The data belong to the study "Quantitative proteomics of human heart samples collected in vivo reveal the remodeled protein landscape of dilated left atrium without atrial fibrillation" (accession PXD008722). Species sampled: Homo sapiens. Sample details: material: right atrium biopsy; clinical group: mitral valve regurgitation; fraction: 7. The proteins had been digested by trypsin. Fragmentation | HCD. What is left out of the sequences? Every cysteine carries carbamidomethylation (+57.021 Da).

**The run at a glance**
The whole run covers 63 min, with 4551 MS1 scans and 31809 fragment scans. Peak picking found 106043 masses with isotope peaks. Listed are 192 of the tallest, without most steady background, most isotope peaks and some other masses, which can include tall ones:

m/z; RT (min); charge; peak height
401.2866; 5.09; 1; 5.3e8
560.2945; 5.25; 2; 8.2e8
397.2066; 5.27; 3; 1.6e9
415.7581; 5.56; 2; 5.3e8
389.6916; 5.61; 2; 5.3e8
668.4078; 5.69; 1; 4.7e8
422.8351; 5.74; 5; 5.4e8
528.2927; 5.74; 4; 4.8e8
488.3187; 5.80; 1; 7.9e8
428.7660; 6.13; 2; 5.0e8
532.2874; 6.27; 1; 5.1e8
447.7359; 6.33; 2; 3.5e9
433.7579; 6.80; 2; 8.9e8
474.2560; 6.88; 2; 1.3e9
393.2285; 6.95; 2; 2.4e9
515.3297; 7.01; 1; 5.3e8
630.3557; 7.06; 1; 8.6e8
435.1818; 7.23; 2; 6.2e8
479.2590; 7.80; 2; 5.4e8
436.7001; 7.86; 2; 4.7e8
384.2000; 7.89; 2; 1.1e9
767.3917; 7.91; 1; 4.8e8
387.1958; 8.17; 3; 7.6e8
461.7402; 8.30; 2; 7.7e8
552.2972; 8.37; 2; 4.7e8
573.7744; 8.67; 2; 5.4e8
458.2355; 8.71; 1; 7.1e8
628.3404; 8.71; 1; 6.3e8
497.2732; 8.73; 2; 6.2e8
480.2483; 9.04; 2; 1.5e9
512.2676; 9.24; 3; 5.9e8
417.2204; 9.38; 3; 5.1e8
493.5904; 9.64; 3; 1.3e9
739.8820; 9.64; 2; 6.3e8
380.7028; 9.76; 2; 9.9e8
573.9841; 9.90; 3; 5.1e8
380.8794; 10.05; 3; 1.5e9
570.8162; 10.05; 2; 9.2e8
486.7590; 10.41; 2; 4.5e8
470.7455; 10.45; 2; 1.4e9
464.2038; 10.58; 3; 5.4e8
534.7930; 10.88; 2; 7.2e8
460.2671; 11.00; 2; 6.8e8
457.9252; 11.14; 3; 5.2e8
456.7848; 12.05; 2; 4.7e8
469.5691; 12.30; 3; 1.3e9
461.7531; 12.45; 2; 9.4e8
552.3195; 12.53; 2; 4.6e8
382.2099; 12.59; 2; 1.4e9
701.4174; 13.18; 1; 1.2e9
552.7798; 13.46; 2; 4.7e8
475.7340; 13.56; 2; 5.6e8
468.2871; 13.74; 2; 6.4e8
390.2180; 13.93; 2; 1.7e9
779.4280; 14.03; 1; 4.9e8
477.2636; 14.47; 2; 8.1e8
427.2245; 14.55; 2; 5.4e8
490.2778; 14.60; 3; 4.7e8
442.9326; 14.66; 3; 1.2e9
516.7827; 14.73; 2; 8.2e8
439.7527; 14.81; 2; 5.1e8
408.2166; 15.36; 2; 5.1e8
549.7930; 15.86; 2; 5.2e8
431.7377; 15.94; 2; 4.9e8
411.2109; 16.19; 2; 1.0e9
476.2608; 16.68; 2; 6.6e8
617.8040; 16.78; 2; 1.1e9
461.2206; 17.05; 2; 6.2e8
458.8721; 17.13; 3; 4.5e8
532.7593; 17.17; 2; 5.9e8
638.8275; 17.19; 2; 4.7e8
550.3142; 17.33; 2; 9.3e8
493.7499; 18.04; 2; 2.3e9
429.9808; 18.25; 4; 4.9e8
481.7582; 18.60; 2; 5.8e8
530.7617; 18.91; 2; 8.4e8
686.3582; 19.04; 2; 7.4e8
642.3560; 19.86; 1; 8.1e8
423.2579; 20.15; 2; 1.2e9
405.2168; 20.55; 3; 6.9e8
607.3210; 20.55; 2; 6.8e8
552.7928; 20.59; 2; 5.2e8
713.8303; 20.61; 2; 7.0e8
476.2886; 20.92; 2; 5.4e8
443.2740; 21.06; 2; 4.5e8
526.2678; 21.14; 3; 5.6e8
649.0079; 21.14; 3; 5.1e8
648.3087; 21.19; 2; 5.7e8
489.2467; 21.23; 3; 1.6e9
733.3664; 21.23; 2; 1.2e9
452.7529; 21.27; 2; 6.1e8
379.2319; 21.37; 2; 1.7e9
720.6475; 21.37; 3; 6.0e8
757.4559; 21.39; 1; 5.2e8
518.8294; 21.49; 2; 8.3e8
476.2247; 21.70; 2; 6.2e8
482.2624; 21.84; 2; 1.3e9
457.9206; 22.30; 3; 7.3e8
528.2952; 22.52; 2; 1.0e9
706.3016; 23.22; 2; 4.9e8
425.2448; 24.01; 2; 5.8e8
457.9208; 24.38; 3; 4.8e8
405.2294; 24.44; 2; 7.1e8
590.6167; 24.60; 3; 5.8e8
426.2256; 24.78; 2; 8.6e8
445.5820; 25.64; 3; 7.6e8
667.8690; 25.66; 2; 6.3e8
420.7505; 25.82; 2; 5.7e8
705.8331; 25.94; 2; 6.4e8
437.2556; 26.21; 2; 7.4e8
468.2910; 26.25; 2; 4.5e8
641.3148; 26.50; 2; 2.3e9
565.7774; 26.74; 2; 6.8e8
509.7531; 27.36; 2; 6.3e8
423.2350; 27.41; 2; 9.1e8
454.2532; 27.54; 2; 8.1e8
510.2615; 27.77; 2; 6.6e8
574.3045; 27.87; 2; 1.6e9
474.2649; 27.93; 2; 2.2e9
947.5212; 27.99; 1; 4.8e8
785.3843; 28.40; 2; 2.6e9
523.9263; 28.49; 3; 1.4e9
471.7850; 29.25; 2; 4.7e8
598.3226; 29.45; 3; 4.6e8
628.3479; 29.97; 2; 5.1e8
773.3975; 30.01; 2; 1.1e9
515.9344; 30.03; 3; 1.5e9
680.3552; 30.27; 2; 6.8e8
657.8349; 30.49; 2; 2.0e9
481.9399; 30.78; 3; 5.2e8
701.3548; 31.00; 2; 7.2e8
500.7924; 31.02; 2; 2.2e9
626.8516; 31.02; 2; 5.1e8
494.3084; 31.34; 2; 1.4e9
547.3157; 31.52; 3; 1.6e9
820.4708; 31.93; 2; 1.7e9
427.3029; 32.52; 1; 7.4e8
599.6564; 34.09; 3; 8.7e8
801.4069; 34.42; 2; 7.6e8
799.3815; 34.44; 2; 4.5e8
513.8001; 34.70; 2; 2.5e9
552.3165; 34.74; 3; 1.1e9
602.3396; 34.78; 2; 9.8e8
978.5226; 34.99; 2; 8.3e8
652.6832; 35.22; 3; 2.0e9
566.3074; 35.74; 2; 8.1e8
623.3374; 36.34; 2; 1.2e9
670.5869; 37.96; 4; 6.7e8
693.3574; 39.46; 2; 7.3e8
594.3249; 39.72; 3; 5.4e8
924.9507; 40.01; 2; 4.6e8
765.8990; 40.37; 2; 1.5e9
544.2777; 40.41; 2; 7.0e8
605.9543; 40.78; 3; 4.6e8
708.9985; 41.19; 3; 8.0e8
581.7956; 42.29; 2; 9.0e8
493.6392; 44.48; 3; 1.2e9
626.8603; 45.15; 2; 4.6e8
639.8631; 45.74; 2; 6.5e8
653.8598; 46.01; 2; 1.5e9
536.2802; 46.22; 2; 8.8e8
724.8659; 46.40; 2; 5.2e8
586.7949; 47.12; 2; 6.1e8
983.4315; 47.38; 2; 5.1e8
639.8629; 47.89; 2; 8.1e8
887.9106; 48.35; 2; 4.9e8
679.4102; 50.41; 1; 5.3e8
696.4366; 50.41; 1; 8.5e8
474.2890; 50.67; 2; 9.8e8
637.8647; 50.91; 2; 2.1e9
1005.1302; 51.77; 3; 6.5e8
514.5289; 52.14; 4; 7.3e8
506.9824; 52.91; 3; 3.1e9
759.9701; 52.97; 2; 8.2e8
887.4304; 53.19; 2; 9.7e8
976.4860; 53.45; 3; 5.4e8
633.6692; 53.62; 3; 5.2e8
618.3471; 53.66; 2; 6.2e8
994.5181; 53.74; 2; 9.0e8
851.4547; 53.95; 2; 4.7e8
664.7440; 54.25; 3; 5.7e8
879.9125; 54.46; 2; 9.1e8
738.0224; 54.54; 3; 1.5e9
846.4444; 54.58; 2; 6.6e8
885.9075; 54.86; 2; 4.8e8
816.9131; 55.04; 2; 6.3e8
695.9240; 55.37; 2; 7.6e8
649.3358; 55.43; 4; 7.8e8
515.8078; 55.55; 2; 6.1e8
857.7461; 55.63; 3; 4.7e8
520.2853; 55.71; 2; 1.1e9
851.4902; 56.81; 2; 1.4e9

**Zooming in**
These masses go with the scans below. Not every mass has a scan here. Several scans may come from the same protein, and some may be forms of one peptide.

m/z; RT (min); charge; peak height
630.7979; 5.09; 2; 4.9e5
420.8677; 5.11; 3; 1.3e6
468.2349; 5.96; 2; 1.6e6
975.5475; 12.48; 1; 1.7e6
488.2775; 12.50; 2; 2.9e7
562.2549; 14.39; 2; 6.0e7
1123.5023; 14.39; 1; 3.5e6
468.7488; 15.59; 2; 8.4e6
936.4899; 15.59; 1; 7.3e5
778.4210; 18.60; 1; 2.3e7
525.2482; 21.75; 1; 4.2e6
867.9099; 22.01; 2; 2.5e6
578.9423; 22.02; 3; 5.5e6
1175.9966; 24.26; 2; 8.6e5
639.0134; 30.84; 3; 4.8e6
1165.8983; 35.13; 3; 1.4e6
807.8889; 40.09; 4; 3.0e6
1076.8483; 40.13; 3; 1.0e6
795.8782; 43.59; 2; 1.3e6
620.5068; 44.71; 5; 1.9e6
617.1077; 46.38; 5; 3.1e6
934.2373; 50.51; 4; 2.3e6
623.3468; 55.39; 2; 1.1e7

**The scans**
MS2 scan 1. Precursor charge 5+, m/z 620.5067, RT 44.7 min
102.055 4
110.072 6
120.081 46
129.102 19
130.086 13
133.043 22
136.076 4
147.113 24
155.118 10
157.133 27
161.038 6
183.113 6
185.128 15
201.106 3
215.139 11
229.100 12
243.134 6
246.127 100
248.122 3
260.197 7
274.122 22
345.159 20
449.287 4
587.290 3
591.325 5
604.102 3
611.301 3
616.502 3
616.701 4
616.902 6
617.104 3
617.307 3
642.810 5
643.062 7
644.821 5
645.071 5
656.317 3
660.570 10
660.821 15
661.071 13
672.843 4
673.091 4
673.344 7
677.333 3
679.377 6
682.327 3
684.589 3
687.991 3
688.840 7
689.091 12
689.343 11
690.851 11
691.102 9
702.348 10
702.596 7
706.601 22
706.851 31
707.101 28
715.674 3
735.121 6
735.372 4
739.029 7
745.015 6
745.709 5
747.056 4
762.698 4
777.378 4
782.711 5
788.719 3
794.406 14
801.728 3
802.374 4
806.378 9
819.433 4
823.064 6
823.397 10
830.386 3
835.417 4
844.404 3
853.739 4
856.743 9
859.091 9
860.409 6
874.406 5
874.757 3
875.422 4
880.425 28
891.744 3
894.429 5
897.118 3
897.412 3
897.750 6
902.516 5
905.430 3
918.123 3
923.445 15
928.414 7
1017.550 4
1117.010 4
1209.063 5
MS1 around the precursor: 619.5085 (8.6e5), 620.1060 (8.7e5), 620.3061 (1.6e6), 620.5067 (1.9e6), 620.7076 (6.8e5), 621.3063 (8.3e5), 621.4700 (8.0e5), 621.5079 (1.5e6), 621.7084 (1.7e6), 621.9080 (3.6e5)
Sequences that fit: {"CLALATHDNPLRREEM[Oxidation]HLEDSANFIK selected as M+2": "90%"}
From: Sarcoplasmic/endoplasmic reticulum calcium ATPase 2 (ATP2A2, P16615)
What each peak is: 102.055: immonium E | 110.072: immonium H | 120.081: immonium F | 129.102: y1-18 | 130.086: y1-17 | 133.043: a1 | 147.113: y1 | 157.133: int LA-28 | 185.128: int LA | 215.139: int LE-28 | 243.134: int LE | 246.127: a2 | 260.197: y2 | 274.122: b2 | 345.159: b3 | 616.502: precursor-18^5 | 616.701: precursor-17^5 | 616.902: precursor-17^5 isotope | 617.104: precursor-17^5 2nd isotope | 617.307: precursor-17^5 3rd isotope | 660.821: y11^2 | 672.843: b12-18^2 | 673.344: b12-17^2 | 679.377: y6 | 739.029: y18^3 | 777.378: y19^3 | 794.406: y7 | 823.064: y20^3 | 823.397: y20^3 isotope | 856.743: y21^3 | 880.425: y22^3 | 897.412: b23^3 | 897.750: b23^3 isotope | 905.430: y8-18 | 918.123: y23^3 | 923.445: y8

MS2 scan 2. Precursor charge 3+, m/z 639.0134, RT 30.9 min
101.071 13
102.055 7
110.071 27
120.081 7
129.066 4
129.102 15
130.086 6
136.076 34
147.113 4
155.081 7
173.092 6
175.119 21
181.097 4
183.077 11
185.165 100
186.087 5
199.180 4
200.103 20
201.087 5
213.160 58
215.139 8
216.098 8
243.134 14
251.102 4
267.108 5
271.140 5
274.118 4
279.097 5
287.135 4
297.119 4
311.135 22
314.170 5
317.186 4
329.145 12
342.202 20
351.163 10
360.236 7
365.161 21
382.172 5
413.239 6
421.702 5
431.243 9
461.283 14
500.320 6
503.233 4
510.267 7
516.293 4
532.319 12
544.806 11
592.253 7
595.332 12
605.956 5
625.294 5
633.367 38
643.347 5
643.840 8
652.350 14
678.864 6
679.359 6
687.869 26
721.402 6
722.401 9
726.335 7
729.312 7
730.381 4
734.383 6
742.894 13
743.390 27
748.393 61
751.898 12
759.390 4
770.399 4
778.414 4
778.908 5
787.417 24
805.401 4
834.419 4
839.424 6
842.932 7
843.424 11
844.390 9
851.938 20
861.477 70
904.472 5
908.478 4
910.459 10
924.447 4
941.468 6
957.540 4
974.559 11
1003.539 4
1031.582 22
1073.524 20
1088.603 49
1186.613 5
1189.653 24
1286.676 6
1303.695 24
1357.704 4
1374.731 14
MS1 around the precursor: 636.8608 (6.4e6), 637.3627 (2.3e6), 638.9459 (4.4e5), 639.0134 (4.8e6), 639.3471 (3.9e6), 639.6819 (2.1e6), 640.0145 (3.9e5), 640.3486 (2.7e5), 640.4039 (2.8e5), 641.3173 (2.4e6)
Sequences that fit: {"VLEAQANTGGIIDTATGKR": "99%"}
From: Microtubule-actin cross-linking factor 1, isoforms 1/2/3/4/5 (MACF1, Q9UPN3)
What each peak is: 101.071: immonium Q | 102.055: immonium E | 155.081: int TA-18 | 173.092: int TA | 175.119: y1 | 183.077: int EA-18 | 185.165: a2 | 186.087: int AN | 200.103: int AQ | 201.087: int EA | 213.160: b2 | 215.139: int LE-28 | 216.098: int NT | 243.134: int LE | 271.140: int AQA | 287.135: int ANT | 311.135: int EAQ-18 | 314.170: int LEA | 317.186: y6^2 | 329.145: int EAQ | 342.202: b3 | 360.236: y3 | 413.239: b4 | 431.243: y8^2 | 461.283: y4 | 516.293: y10^2 | 532.319: y5 | 544.806: y11^2 | 595.332: y12^2 | 633.367: y6 | 643.347: y13-18^2 | 643.840: y13-17^2 | 652.350: y13^2 | 678.864: y14-18^2 | 679.359: y14-17^2 | 687.869: y14^2 | 730.381: y7-18 | 742.894: y15-18^2 | 743.390: y15-17^2 | 748.393: y7 | 751.898: y15^2 | 778.414: y16-18^2 | 778.908: y16-17^2 | 787.417: y16^2 | 842.932: y17-18^2 | 843.424: y17-17^2 | 851.938: y17^2 | 861.477: y8 | 908.478: y18^2 | 924.447: b10-17 | 941.468: b10 | 957.540: y9-17 | 974.559: y9 | 1031.582: y10 | 1088.603: y11 | 1189.653: y12 | 1286.676: y13-17 | 1303.695: y13 | 1357.704: y14-17 | 1374.731: y14

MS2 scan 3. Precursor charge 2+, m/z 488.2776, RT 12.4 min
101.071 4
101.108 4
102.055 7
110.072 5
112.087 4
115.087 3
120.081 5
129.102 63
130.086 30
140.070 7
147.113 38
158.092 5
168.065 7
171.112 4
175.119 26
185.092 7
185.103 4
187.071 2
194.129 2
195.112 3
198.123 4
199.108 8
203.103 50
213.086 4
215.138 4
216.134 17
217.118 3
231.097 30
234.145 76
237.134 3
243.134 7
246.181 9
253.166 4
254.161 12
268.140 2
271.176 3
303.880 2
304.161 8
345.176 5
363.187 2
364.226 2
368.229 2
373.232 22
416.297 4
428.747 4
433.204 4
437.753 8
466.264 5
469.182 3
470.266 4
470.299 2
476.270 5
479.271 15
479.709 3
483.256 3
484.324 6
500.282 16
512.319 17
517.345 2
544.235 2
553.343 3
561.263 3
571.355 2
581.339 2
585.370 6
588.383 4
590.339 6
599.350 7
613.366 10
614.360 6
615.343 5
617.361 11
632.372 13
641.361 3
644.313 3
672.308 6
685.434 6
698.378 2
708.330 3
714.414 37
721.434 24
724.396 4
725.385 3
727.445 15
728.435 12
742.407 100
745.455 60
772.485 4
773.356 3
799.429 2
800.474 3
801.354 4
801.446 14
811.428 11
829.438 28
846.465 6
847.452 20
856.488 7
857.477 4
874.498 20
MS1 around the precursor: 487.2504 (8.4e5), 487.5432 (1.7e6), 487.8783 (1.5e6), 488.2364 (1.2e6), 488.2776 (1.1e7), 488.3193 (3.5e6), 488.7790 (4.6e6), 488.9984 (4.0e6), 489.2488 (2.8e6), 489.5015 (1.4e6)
Sequences that fit: {"TELRLESK": "99%"}
From: Isoform 2 of Delta-sarcoglycan (SGCD, Q92629-2) (or a close relative)
What each peak is: 101.108: immonium K | 102.055: immonium E | 112.087: immonium R-17 | 129.102: y1-18 | 130.086: y1-17 | 147.113: y1 | 203.103: a2 | 213.086: b2-18 | 215.138: int EL-28 | 216.134: y2-18 | 217.118: y2-17 | 231.097: b2 | 234.145: y2 | 243.134: int EL | 345.176: y3-18 | 363.187: y3 | 364.226: y6-18^2 | 373.232: y6^2 | 428.747: y7-18^2 | 437.753: y7^2 | 476.270: y4 | 479.271: precursor-18^2 | 483.256: b4-17 | 500.282: b4 | 512.319: int ELRL | 585.370: a5 | 613.366: b5 | 614.360: y5-18 | 615.343: y5-17 | 632.372: y5 | 714.414: a6 | 724.396: b6-18 | 725.385: b6-17 | 727.445: y6-18 | 728.435: y6-17 | 742.407: b6 | 745.455: y6 | 801.446: a7 | 811.428: b7-18 | 829.438: b7 | 856.488: y7-18 | 857.477: y7-17 | 874.498: y7

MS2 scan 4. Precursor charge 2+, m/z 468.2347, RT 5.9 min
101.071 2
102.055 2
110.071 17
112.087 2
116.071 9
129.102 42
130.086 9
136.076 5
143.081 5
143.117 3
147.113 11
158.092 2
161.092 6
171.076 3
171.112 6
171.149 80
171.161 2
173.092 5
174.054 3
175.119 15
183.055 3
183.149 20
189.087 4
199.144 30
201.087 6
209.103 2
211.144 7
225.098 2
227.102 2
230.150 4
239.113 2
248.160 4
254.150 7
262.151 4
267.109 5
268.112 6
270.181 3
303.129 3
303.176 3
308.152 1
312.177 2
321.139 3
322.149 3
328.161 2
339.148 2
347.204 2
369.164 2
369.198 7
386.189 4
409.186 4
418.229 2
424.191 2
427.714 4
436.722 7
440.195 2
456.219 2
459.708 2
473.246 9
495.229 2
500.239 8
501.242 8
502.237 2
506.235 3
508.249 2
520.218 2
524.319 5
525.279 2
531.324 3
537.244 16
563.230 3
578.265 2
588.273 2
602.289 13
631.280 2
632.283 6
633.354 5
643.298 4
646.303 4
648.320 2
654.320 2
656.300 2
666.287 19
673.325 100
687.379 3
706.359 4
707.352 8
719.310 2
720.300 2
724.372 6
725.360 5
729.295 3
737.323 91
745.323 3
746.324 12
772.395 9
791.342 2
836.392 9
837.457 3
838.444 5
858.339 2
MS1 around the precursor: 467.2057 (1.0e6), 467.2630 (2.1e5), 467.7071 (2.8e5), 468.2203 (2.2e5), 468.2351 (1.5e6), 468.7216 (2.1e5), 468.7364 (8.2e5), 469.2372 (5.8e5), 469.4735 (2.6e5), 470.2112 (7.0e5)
Sequences that fit: {"VVAEQM[Oxidation]SR": "99%"}
From: Microtubule-actin cross-linking factor 1, isoforms 1/2/3/4/5 (MACF1, Q9UPN3)
What each peak is: 101.071: immonium Q | 102.055: immonium E | 112.087: immonium R-17 | 158.092: y1-17 | 171.149: a2 | 175.119: y1 | 199.144: b2 | 262.151: y2 | 270.181: b3 | 369.164: y6^2 | 409.186: y3 | 473.246: y4-64 | 520.218: y4-17 | 537.244: y4 | 602.289: y5-64 | 656.300: b6-18 | 666.287: y5 | 673.325: y6-64 | 719.310: y6-18 | 720.300: y6-17 | 737.323: y6 | 772.395: y7-64 | 836.392: y7

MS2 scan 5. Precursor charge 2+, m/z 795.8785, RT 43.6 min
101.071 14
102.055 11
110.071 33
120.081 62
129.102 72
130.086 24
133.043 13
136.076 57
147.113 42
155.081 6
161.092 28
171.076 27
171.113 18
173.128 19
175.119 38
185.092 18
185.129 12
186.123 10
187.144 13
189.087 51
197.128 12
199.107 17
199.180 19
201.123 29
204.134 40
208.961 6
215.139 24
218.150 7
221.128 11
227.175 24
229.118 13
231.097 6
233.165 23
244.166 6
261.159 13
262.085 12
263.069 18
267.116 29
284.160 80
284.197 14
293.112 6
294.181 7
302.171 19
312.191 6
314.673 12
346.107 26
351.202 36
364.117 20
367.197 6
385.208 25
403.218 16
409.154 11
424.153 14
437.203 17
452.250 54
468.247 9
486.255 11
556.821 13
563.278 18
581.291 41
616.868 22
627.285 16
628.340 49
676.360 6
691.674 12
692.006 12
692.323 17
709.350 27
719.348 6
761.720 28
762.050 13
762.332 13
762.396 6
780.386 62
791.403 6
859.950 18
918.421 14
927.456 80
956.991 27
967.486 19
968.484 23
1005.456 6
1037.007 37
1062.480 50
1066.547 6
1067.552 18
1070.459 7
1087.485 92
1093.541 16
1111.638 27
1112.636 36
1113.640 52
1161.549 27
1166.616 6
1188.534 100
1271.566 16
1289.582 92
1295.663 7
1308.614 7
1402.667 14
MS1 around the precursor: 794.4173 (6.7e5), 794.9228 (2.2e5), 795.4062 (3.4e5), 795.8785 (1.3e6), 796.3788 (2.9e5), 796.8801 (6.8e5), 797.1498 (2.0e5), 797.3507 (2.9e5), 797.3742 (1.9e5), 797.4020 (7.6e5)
Sequences that fit: {"TSLTTCFAQETFGK": "99%"}
From: Ras-related protein Rab-28 (RAB28, P51157)
What each peak is: 101.071: immonium Q | 102.055: immonium E | 120.081: immonium F | 129.102: y1-18 | 130.086: y1-17 | 133.043: immonium C(cam) | 147.113: y1 | 161.092: a2 | 171.076: b2-18 | 173.128: int SL-28 | 186.123: y2-18 | 187.144: int LT-28 | 189.087: b2 | 197.128: int LT-18 | 201.123: int SL | 204.134: y2 | 215.139: int LT | 231.097: int ET | 262.085: int TC | 284.160: b3-18 | 302.171: b3 | 351.202: y3 | 385.208: b4-18 | 403.218: b4 | 409.154: int TCF | 452.250: y4 | 486.255: b5-18 | 563.278: y5-18 | 581.291: y5 | 692.323: y6-17 | 709.350: y6 | 780.386: y7 | 927.456: y8 | 1070.459: y9-17 | 1087.485: y9 | 1188.534: y10 | 1271.566: y11-18 | 1289.582: y11 | 1402.667: y12

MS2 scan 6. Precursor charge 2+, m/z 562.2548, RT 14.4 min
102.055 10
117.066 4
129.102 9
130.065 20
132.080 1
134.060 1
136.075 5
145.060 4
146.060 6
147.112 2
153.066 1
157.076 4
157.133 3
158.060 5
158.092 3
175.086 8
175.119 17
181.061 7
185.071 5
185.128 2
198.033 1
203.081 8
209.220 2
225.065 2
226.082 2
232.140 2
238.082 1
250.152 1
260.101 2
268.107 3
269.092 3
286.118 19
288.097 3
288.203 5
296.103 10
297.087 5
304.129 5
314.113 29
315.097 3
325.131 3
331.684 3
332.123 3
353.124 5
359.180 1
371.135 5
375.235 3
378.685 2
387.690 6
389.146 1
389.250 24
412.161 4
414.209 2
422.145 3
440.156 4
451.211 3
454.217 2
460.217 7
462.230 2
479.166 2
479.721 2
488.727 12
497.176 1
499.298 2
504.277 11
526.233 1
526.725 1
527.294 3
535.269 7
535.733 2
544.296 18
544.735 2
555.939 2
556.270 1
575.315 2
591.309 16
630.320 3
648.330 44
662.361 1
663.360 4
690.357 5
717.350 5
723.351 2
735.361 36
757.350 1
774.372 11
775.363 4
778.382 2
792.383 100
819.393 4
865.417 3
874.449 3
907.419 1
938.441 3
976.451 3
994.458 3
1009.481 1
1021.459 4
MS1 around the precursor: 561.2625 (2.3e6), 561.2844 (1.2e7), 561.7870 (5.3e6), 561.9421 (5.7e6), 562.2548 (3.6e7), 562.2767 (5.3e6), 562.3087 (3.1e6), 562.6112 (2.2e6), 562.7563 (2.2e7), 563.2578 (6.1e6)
Sequences that fit: {"EW[Oxidation]GSGSDTLR": "90%"}
From: Sarcoplasmic/endoplasmic reticulum calcium ATPase 2 (ATP2A2, P16615)
What each peak is: 102.055: a1 | 117.066: int GS-28 | 145.060: int GS | 158.092: y1-17 | 175.119: y1 | 260.101: int W[Oxidation]G | 288.203: y2 | 304.129: a2 | 314.113: b2-18 | 332.123: b2 | 359.180: y7-18^2 | 371.135: b3-18 | 387.690: y8-18^2 | 389.146: b3 | 389.250: y3 | 488.727: y9-18^2 | 504.277: y4 | 591.309: y5 | 630.320: y6-18 | 648.330: y6 | 717.350: y7-18 | 735.361: y7 | 774.372: y8-18 | 775.363: y8-17 | 792.383: y8 | 976.451: y9-18 | 994.458: y9

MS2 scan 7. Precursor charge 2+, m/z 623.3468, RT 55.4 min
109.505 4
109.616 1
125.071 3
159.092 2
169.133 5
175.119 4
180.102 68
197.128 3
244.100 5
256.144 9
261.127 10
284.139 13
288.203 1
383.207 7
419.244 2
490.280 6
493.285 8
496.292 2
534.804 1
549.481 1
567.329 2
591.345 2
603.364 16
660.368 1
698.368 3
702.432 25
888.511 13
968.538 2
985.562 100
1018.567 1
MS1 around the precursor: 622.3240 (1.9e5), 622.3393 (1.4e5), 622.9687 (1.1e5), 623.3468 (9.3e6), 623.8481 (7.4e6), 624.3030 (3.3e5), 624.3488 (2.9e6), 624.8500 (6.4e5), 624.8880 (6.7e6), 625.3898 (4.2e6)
Sequences that fit: {"LM[Oxidation]PWVLAMIR": "99%"}
From: Glutathione S-transferase theta-1 (GSTT1, P30711)
What each peak is: 159.092: immonium W | 175.119: y1 | 197.128: b2-64 | 256.144: int PW-28 | 261.127: b2 | 284.139: int PW | 288.203: y2 | 383.207: int PWV | 419.244: y3 | 490.280: y4 | 493.285: y8^2 | 496.292: int PWVL | 567.329: int PWVLA | 591.345: precursor-64^2 | 603.364: y5 | 698.368: int PWVLAM | 702.432: y6 | 888.511: y7 | 968.538: y8-17 | 985.562: y8

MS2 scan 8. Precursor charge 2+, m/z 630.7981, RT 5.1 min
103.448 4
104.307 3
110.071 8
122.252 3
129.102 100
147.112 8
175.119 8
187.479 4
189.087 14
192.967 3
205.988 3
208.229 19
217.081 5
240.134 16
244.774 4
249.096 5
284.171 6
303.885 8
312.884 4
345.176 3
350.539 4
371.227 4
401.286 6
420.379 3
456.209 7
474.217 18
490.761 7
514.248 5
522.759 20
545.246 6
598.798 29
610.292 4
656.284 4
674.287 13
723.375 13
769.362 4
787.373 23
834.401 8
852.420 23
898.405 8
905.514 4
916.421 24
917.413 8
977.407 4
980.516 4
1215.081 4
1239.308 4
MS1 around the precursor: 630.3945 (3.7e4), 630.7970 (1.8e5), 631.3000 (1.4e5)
Sequences that fit: {"SEKELENM[Oxidation]HK": "99%"}
From: Microtubule-actin cross-linking factor 1, isoforms 1/2/3/4/5 (MACF1, Q9UPN3)
What each peak is: 110.071: immonium H | 129.102: y1-18 | 147.112: y1 | 189.087: a2 | 217.081: b2 | 284.171: y2 | 345.176: b3 | 371.227: int KEL | 456.209: b4-18 | 474.217: b4 | 490.761: y8-64^2 | 514.248: y8-17^2 | 522.759: y8^2 | 545.246: y4 | 598.798: precursor-64^2 | 610.292: y5-64 | 656.284: y5-18 | 674.287: y5 | 723.375: y6-64 | 769.362: y6-18 | 787.373: y6 | 852.420: y7-64 | 898.405: y7-18 | 916.421: y7 | 980.516: y8-64

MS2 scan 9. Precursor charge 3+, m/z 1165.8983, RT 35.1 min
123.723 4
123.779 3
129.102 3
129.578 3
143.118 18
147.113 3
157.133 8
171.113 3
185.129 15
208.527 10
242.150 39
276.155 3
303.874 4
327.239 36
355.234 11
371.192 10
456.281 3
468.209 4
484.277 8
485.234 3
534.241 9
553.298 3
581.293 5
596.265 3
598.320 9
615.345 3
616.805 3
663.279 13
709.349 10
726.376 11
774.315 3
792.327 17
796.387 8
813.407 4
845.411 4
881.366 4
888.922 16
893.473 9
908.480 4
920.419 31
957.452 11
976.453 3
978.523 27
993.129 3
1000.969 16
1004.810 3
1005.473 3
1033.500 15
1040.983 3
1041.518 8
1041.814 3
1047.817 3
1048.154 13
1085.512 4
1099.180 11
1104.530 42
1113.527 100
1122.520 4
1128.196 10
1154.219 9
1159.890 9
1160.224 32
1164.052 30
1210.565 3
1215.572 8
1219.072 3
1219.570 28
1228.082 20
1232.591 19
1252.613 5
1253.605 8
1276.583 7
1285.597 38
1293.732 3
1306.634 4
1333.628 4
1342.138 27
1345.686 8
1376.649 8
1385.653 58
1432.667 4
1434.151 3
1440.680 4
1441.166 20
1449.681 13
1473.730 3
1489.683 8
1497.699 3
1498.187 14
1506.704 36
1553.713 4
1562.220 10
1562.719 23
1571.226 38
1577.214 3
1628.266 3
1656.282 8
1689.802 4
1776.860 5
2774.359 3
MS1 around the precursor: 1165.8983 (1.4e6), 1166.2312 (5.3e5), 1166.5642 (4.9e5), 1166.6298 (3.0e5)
Sequences that fit: {"LAGIENQSLDQTPQSHSSEQIQAIKEEEEEK": "99%"}
From: cGMP-inhibited 3',5'-cyclic phosphodiesterase 3A (PDE3A, Q14432)
What each peak is: 129.102: y1-18 | 129.578: y2-18^2 | 143.118: int GI-28 | 147.113: y1 | 157.133: a2 | 171.113: int GI | 185.129: b2 | 242.150: b3 | 276.155: y2 | 327.239: a4 | 355.234: b4 | 371.192: int EQI | 456.281: a5 | 484.277: b5 | 485.234: int IENQ | 534.241: y4 | 581.293: b6-17 | 598.320: b6 | 616.805: y10^2 | 663.279: y5 | 709.349: b7-17 | 726.376: b7 | 774.315: y6-18 | 792.327: y6 | 796.387: b8-17 | 813.407: b8 | 845.411: y14^2 | 888.922: y15^2 | 908.480: b9-18 | 920.419: y7 | 957.452: y16^2 | 1000.969: y17^2 | 1033.500: y8 | 1041.518: b10 | 1085.512: y28^3 | 1104.530: y9 | 1113.527: y19^2 | 1128.196: y30^3 | 1159.890: precursor-18^3 | 1160.224: precursor-17^3 | 1164.052: y20^2 | 1215.572: y10-17 | 1219.072: y21-18^2 | 1219.570: y21-17^2 | 1228.082: y21^2 | 1232.591: y10 | 1252.613: b12-18 | 1253.605: b12-17 | 1276.583: y22-18^2 | 1285.597: y22^2 | 1333.628: y23-17^2 | 1342.138: y23^2 | 1345.686: y11 | 1376.649: y24-18^2 | 1385.653: y24^2 | 1440.680: y25-18^2 | 1441.166: y25-17^2 | 1449.681: y25^2 | 1473.730: y12 | 1497.699: y26-18^2 | 1498.187: y26-17^2 | 1506.704: y26^2 | 1562.220: y27-18^2 | 1562.719: y27-17^2 | 1571.226: y27^2 | 1656.282: y29^2 | 1689.802: y14 | 1776.860: y15

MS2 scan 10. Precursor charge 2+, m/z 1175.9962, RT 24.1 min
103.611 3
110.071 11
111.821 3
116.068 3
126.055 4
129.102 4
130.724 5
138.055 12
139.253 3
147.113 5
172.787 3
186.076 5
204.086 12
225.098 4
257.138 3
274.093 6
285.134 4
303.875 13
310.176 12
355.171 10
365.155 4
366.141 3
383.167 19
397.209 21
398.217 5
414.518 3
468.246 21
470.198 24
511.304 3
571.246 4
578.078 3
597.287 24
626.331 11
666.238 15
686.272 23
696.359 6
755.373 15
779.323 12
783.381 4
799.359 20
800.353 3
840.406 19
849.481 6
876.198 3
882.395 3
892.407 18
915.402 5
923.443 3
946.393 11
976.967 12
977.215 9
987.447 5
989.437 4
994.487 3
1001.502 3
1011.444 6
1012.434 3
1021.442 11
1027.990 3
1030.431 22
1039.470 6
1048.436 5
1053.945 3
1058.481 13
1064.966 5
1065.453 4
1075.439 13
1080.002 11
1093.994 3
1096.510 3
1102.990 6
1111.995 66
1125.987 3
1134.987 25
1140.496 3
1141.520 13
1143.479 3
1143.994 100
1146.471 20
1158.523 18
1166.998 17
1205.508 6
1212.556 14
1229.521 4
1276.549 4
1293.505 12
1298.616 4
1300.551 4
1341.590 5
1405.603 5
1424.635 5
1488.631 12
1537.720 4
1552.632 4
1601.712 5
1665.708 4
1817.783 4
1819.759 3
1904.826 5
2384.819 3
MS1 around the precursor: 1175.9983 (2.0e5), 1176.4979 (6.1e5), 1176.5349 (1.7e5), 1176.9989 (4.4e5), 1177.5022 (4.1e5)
Sequences that fit: {"ASSHSTDLM[Oxidation]EAM[Dioxidation]AMGSVEASYK": "45%", "ASSHSTDLM[Oxidation]EAMAM[Dioxidation]GSVEASYK": "45%"}
The doubt is over which residue is modified.
From: Isoform M1 of Pyruvate kinase PKM (PKM, P14618-2)
What each peak is (best match): 110.071: immonium H | 129.102: y1-18 | 147.113: y1 | 310.176: y2 | 355.171: a4 | 365.155: b4-18 | 383.167: b4 | 397.209: y3 | 468.246: y4 | 470.198: b5 | 571.246: b6 | 597.287: y5 | 686.272: b7 | 696.359: y6 | 783.381: y7 | 799.359: b8 | 840.406: y8 | 882.395: b9-64 | 946.393: b9 | 1075.439: b10 | 1143.994: precursor-64^2 | 1146.471: b11 | 1166.998: precursor-18^2 | 1205.508: y11 | 1276.549: y12 | 1405.603: y13 | 1488.631: y14-64 | 1552.632: y14 | 1601.712: y15-64 | 1665.708: y15 | 1817.783: y17-64 | 1904.826: y18-64

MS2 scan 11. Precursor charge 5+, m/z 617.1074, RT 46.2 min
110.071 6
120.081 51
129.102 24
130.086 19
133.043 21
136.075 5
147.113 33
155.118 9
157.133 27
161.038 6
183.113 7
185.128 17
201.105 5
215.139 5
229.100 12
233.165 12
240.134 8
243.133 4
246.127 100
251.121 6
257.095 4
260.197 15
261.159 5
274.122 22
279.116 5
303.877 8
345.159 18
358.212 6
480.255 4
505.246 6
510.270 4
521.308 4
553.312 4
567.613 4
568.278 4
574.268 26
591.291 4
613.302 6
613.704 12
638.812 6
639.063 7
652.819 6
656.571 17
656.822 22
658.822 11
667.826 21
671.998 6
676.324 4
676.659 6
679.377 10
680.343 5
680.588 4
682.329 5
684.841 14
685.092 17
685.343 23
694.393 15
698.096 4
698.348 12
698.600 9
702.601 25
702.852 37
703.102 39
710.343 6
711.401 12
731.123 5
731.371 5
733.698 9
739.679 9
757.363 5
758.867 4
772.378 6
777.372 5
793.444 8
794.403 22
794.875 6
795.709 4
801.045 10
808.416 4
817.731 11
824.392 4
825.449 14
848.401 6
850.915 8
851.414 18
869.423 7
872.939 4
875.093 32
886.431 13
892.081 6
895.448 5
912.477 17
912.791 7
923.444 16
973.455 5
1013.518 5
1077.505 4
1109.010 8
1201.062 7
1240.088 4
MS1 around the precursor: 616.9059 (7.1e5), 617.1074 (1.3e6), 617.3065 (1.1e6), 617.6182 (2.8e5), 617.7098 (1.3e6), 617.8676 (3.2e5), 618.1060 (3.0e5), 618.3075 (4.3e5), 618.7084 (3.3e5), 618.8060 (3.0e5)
Sequences that fit: {"CLALATHDNPLRREEMHLEDSANFIK selected as M+1": "99%"}
From: Sarcoplasmic/endoplasmic reticulum calcium ATPase 2 (ATP2A2, P16615)
What each peak is: 110.071: immonium H | 120.081: immonium F | 129.102: y1-18 | 130.086: y1-17 | 133.043: a1 | 147.113: y1 | 246.127: a2 | 260.197: y2 | 261.159: y4^2 | 274.122: b2 | 345.159: b3 | 521.308: y4 | 613.302: precursor-18^5 | 652.819: y11^2 | 679.377: y6 | 682.329: b17^3 | 733.698: y18^3 | 777.372: y7-17 | 794.403: y7 | 817.731: y20^3 | 851.414: y21^3 | 875.093: y22^3 | 892.081: b23^3 | 912.791: y23^3 | 923.444: y8

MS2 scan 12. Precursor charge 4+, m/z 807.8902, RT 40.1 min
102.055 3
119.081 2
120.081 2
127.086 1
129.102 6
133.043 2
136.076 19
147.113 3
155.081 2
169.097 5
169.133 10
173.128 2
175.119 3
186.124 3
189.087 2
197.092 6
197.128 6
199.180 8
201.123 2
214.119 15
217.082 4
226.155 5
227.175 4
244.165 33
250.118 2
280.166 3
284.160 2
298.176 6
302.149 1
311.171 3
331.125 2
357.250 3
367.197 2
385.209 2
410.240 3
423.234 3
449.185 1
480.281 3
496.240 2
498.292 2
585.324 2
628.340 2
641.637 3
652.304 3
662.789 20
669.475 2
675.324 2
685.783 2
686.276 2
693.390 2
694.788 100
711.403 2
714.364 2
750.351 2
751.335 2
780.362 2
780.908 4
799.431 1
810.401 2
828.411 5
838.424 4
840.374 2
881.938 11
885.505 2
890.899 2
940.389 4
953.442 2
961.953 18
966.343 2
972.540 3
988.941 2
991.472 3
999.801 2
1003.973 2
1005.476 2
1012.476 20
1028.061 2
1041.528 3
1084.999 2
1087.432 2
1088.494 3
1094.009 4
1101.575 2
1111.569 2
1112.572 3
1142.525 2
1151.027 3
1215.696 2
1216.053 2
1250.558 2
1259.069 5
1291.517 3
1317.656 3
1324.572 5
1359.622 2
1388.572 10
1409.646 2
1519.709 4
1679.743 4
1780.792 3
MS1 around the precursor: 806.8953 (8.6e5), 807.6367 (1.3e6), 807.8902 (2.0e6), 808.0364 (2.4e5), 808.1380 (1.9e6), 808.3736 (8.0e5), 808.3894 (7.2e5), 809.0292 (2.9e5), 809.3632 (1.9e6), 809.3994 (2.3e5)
Sequences that fit: {"VNPVTSLSENYTCSDSEESSEKDKLAIPK selected as M+1": "99%"}
From: cGMP-inhibited 3',5'-cyclic phosphodiesterase 3A (PDE3A, Q14432)
What each peak is: 102.055: immonium E | 129.102: y1-18 | 133.043: immonium C(cam) | 136.076: immonium Y | 147.113: y1 | 186.124: a2 | 197.092: b2-17 | 214.119: b2 | 226.155: y2-18 | 244.165: y2 | 280.166: int PVT-18 | 298.176: int PVT | 311.171: b3 | 331.125: int SEN | 357.250: y3 | 385.209: int PVTS | 410.240: b4 | 498.292: int PVTSL | 585.324: int PVTSLS | 641.637: y17^3 | 675.324: y18^3 | 693.390: b7-18 | 711.403: b7 | 780.908: y14^2 | 838.424: y15^2 | 881.938: y16^2 | 953.442: y17-17^2 | 961.953: y17^2 | 1003.973: y18-17^2 | 1005.476: y27^3 | 1012.476: y18^2 | 1041.528: b10 | 1084.999: y19-18^2 | 1094.009: y19^2 | 1142.525: y20-17^2 | 1151.027: y20^2 | 1215.696: y11 | 1250.558: y22-17^2 | 1259.069: y22^2 | 1409.646: y25^2

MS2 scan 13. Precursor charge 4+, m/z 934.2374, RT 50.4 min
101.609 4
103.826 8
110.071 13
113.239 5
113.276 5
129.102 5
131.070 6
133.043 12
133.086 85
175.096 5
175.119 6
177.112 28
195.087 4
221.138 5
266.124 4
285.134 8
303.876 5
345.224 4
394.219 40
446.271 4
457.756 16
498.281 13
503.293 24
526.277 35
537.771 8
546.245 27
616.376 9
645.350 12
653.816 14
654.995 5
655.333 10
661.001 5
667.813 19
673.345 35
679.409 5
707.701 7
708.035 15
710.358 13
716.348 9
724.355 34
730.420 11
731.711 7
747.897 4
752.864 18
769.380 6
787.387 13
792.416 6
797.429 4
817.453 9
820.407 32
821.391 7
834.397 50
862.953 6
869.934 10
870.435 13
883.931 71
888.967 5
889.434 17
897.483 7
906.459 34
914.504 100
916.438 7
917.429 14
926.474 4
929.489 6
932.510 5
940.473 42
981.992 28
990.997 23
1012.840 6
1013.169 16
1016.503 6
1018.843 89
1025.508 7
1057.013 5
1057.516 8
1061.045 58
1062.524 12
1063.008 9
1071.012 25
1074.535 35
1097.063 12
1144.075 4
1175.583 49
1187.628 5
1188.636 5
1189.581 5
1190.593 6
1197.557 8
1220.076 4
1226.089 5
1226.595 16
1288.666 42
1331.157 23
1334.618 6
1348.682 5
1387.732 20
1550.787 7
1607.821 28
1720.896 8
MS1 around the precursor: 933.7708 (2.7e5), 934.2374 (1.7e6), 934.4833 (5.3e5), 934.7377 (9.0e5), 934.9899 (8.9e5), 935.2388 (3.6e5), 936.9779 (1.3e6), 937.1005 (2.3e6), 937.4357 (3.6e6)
Sequences that fit: no confident match

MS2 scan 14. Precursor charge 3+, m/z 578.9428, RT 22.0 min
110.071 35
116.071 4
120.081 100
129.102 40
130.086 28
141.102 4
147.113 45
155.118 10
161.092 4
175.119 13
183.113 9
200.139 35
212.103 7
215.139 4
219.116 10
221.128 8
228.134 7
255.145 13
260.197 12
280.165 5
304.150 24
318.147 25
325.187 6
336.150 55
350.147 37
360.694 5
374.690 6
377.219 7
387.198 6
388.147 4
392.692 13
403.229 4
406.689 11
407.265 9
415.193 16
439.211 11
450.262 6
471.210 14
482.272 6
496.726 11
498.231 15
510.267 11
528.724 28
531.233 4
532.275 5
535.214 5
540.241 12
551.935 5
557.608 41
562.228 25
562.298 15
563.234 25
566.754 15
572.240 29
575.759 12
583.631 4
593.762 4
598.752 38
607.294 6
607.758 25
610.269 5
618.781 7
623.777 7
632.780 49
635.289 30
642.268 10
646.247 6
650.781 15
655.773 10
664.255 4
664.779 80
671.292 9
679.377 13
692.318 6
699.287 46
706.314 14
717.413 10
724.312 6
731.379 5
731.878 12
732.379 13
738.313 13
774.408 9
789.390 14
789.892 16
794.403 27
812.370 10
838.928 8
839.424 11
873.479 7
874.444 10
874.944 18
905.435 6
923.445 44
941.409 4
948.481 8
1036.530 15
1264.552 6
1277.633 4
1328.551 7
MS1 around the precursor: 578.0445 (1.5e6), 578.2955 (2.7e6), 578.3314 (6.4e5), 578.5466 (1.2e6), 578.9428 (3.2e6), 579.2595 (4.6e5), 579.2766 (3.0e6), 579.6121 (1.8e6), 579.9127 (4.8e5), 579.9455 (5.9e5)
Sequences that fit: {"REEM[Oxidation]HLEDSANFIK": "99%"}
From: Sarcoplasmic/endoplasmic reticulum calcium ATPase 2 (ATP2A2, P16615)
What each peak is: 110.071: immonium H | 120.081: immonium F | 129.102: y1-18 | 130.086: y1-17 | 147.113: y1 | 260.197: y2 | 350.147: b5^2 | 387.198: a3 | 388.147: int DSAN | 406.689: b6^2 | 407.265: y3 | 415.193: b3 | 471.210: b7^2 | 498.231: b4-64 | 528.724: b8^2 | 557.608: precursor-64^3 | 562.228: b4 | 563.234: b9-18^2 | 572.240: b9^2 | 598.752: b10-18^2 | 607.758: b10^2 | 635.289: b5-64 | 655.773: b11-18^2 | 664.779: b11^2 | 671.292: a5 | 679.377: y6 | 699.287: b5 | 738.313: b12^2 | 794.403: y7 | 812.370: b6 | 905.435: y8-18 | 923.445: y8 | 941.409: b7 | 1036.530: y9 | 1264.552: b11-64 | 1328.551: b11

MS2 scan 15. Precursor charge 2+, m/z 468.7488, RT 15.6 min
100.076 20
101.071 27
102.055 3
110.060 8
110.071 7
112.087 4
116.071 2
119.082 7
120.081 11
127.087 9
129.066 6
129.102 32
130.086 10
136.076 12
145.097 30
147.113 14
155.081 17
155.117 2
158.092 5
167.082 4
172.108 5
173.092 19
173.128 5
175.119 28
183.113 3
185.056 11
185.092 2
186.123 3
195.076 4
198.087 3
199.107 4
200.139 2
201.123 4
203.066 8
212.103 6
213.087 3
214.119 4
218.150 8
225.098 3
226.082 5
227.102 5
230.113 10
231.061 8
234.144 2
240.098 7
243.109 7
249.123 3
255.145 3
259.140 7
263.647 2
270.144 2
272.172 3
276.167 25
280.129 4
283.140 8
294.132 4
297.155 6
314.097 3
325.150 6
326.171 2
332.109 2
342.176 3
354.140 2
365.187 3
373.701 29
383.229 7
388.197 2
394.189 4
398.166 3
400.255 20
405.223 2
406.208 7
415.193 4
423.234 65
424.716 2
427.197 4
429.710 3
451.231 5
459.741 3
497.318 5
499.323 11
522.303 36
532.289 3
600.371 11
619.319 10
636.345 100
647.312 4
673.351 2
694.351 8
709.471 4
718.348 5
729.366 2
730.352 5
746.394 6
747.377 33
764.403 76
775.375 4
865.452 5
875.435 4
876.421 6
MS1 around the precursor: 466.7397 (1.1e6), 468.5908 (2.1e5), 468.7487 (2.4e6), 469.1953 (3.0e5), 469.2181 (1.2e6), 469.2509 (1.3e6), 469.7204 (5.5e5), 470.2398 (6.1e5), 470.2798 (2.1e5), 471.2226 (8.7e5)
Sequences that fit: {"ATQNVFTR": "99%"}
From: Microtubule-actin cross-linking factor 1, isoforms 1/2/3/4/5 (MACF1, Q9UPN3)
What each peak is: 101.071: immonium Q | 112.087: immonium R-17 | 120.081: immonium F | 145.097: a2 | 155.081: b2-18 | 158.092: y1-17 | 173.092: b2 | 175.119: y1 | 186.123: int NV-28 | 212.103: int TQ-18 | 214.119: int NV | 230.113: int TQ | 243.109: int QN | 249.123: int FT | 259.140: y2-17 | 276.167: y2 | 283.140: b3-18 | 342.176: int QNV | 373.701: y6-18^2 | 398.166: b4-17 | 405.223: y3-18 | 406.208: y3-17 | 415.193: b4 | 423.234: y3 | 424.716: y7-17^2 | 459.741: precursor-18^2 | 522.303: y4 | 619.319: y5-17 | 636.345: y5 | 746.394: y6-18 | 747.377: y6-17 | 764.403: y6 | 865.452: y7

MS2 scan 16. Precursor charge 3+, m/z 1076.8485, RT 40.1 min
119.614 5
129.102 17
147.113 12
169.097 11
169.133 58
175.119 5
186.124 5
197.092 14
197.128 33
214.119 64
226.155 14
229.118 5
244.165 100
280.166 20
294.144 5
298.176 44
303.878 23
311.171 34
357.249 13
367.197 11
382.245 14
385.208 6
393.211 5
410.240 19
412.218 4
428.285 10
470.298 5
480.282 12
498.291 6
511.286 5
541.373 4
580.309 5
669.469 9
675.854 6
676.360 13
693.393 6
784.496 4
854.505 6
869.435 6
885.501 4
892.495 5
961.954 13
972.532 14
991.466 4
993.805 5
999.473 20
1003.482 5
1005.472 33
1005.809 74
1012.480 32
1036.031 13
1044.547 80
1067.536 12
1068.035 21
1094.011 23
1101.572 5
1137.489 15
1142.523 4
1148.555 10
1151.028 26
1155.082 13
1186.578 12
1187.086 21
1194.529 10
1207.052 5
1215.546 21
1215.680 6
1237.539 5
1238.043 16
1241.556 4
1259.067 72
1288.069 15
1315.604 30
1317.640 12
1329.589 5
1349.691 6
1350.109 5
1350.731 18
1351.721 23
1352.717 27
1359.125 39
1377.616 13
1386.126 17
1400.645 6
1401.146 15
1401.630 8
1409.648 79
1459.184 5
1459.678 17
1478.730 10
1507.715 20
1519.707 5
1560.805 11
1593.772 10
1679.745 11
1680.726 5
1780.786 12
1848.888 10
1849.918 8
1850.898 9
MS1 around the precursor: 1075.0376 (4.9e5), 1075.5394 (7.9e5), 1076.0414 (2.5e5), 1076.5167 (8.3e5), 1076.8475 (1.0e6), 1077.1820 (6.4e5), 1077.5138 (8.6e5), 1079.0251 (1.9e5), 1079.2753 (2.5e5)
Sequences that fit: {"VNPVTSLSENYTCSDSEESSEKDKLAIPK selected as M+1": "99%"}
From: cGMP-inhibited 3',5'-cyclic phosphodiesterase 3A (PDE3A, Q14432)
What each peak is: 129.102: y1-18 | 147.113: y1 | 169.133: int PV-28 | 186.124: a2 | 197.092: b2-17 | 197.128: int PV | 214.119: b2 | 226.155: y2-18 | 244.165: y2 | 280.166: int PVT-18 | 294.144: b3-17 | 298.176: int PVT | 311.171: b3 | 357.249: y3 | 382.245: a4 | 385.208: int PVTS | 393.211: b4-17 | 410.240: b4 | 412.218: int NPVT | 428.285: y4 | 498.291: int PVTSL | 511.286: b5 | 541.373: y5 | 580.309: b6-18 | 669.469: y6 | 693.393: b7-18 | 784.496: y7 | 961.954: y17^2 | 1003.482: y18-18^2 | 1005.472: y27^3 | 1005.809: y27^3 isotope | 1012.480: y18^2 | 1094.011: y19^2 | 1142.523: y20-17^2 | 1151.028: y20^2 | 1186.578: b11-18 | 1207.052: y21-17^2 | 1215.546: y21^2 | 1215.680: y11 | 1259.067: y22^2 | 1315.604: y23^2 | 1350.109: y24-18^2 | 1359.125: y24^2 | 1401.146: y25-17^2 | 1409.648: y25^2 | 1459.184: y26^2 | 1459.678: y26^2 isotope | 1507.715: y27^2 | 1560.805: y14

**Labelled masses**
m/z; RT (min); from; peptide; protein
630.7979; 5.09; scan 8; SEKELENM[Oxidation]HK; MACF1
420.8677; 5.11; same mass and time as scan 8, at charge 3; SEKELENM[Oxidation]HK; MACF1
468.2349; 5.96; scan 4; VVAEQM[Oxidation]SR; MACF1
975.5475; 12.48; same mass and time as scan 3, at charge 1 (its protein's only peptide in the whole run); TELRLESK; SGCD (or a close relative) (rests on one peptide)
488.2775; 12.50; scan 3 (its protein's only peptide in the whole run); TELRLESK; SGCD (or a close relative) (rests on one peptide)
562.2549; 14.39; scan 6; EW[Oxidation]GSGSDTLR; ATP2A2
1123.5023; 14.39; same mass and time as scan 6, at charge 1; EW[Oxidation]GSGSDTLR; ATP2A2
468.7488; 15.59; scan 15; ATQNVFTR; MACF1
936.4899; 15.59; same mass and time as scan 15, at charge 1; ATQNVFTR; MACF1
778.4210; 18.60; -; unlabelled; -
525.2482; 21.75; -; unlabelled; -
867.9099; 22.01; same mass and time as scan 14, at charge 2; REEM[Oxidation]HLEDSANFIK; ATP2A2
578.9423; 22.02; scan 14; REEM[Oxidation]HLEDSANFIK; ATP2A2
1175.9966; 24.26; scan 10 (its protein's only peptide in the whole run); ASSHSTDLM[Oxidation]EAM[Dioxidation]AMGSVEASYK (site uncertain); PKM (rests on one peptide)
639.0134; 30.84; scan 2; VLEAQANTGGIIDTATGKR; MACF1
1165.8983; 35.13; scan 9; LAGIENQSLDQTPQSHSSEQIQAIKEEEEEK; PDE3A
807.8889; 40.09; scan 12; VNPVTSLSENYTCSDSEESSEKDKLAIPK selected as M+1; PDE3A
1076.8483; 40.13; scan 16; VNPVTSLSENYTCSDSEESSEKDKLAIPK selected as M+1; PDE3A
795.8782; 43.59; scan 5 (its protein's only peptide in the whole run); TSLTTCFAQETFGK; RAB28 (rests on one peptide)
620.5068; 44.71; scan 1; CLALATHDNPLRREEM[Oxidation]HLEDSANFIK selected as M+2; ATP2A2
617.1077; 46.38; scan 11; CLALATHDNPLRREEMHLEDSANFIK selected as M+1; ATP2A2
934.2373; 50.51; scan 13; unlabelled; -
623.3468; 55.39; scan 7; LM[Oxidation]PWVLAMIR; GSTT1

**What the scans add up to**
- Scans 1, 6, 11 and 14: 3 peptides of Sarcoplasmic/endoplasmic reticulum calcium ATPase 2 (ATP2A2, P16615). These scans cover residues 550-585 of its 1042 residues.
- Scans 2, 4, 8 and 15: 4 peptides of Microtubule-actin cross-linking factor 1, isoforms 1/2/3/4/5 (MACF1, Q9UPN3). These scans cover residues 1226-1233, 2688-2706, 3358-3365 and 3901-3910 of its 7388 residues.
- Scans 9, 12 and 16: 2 peptides of cGMP-inhibited 3',5'-cyclic phosphodiesterase 3A (PDE3A, Q14432). These scans cover residues 395-423 and 1096-1126 of its 1141 residues.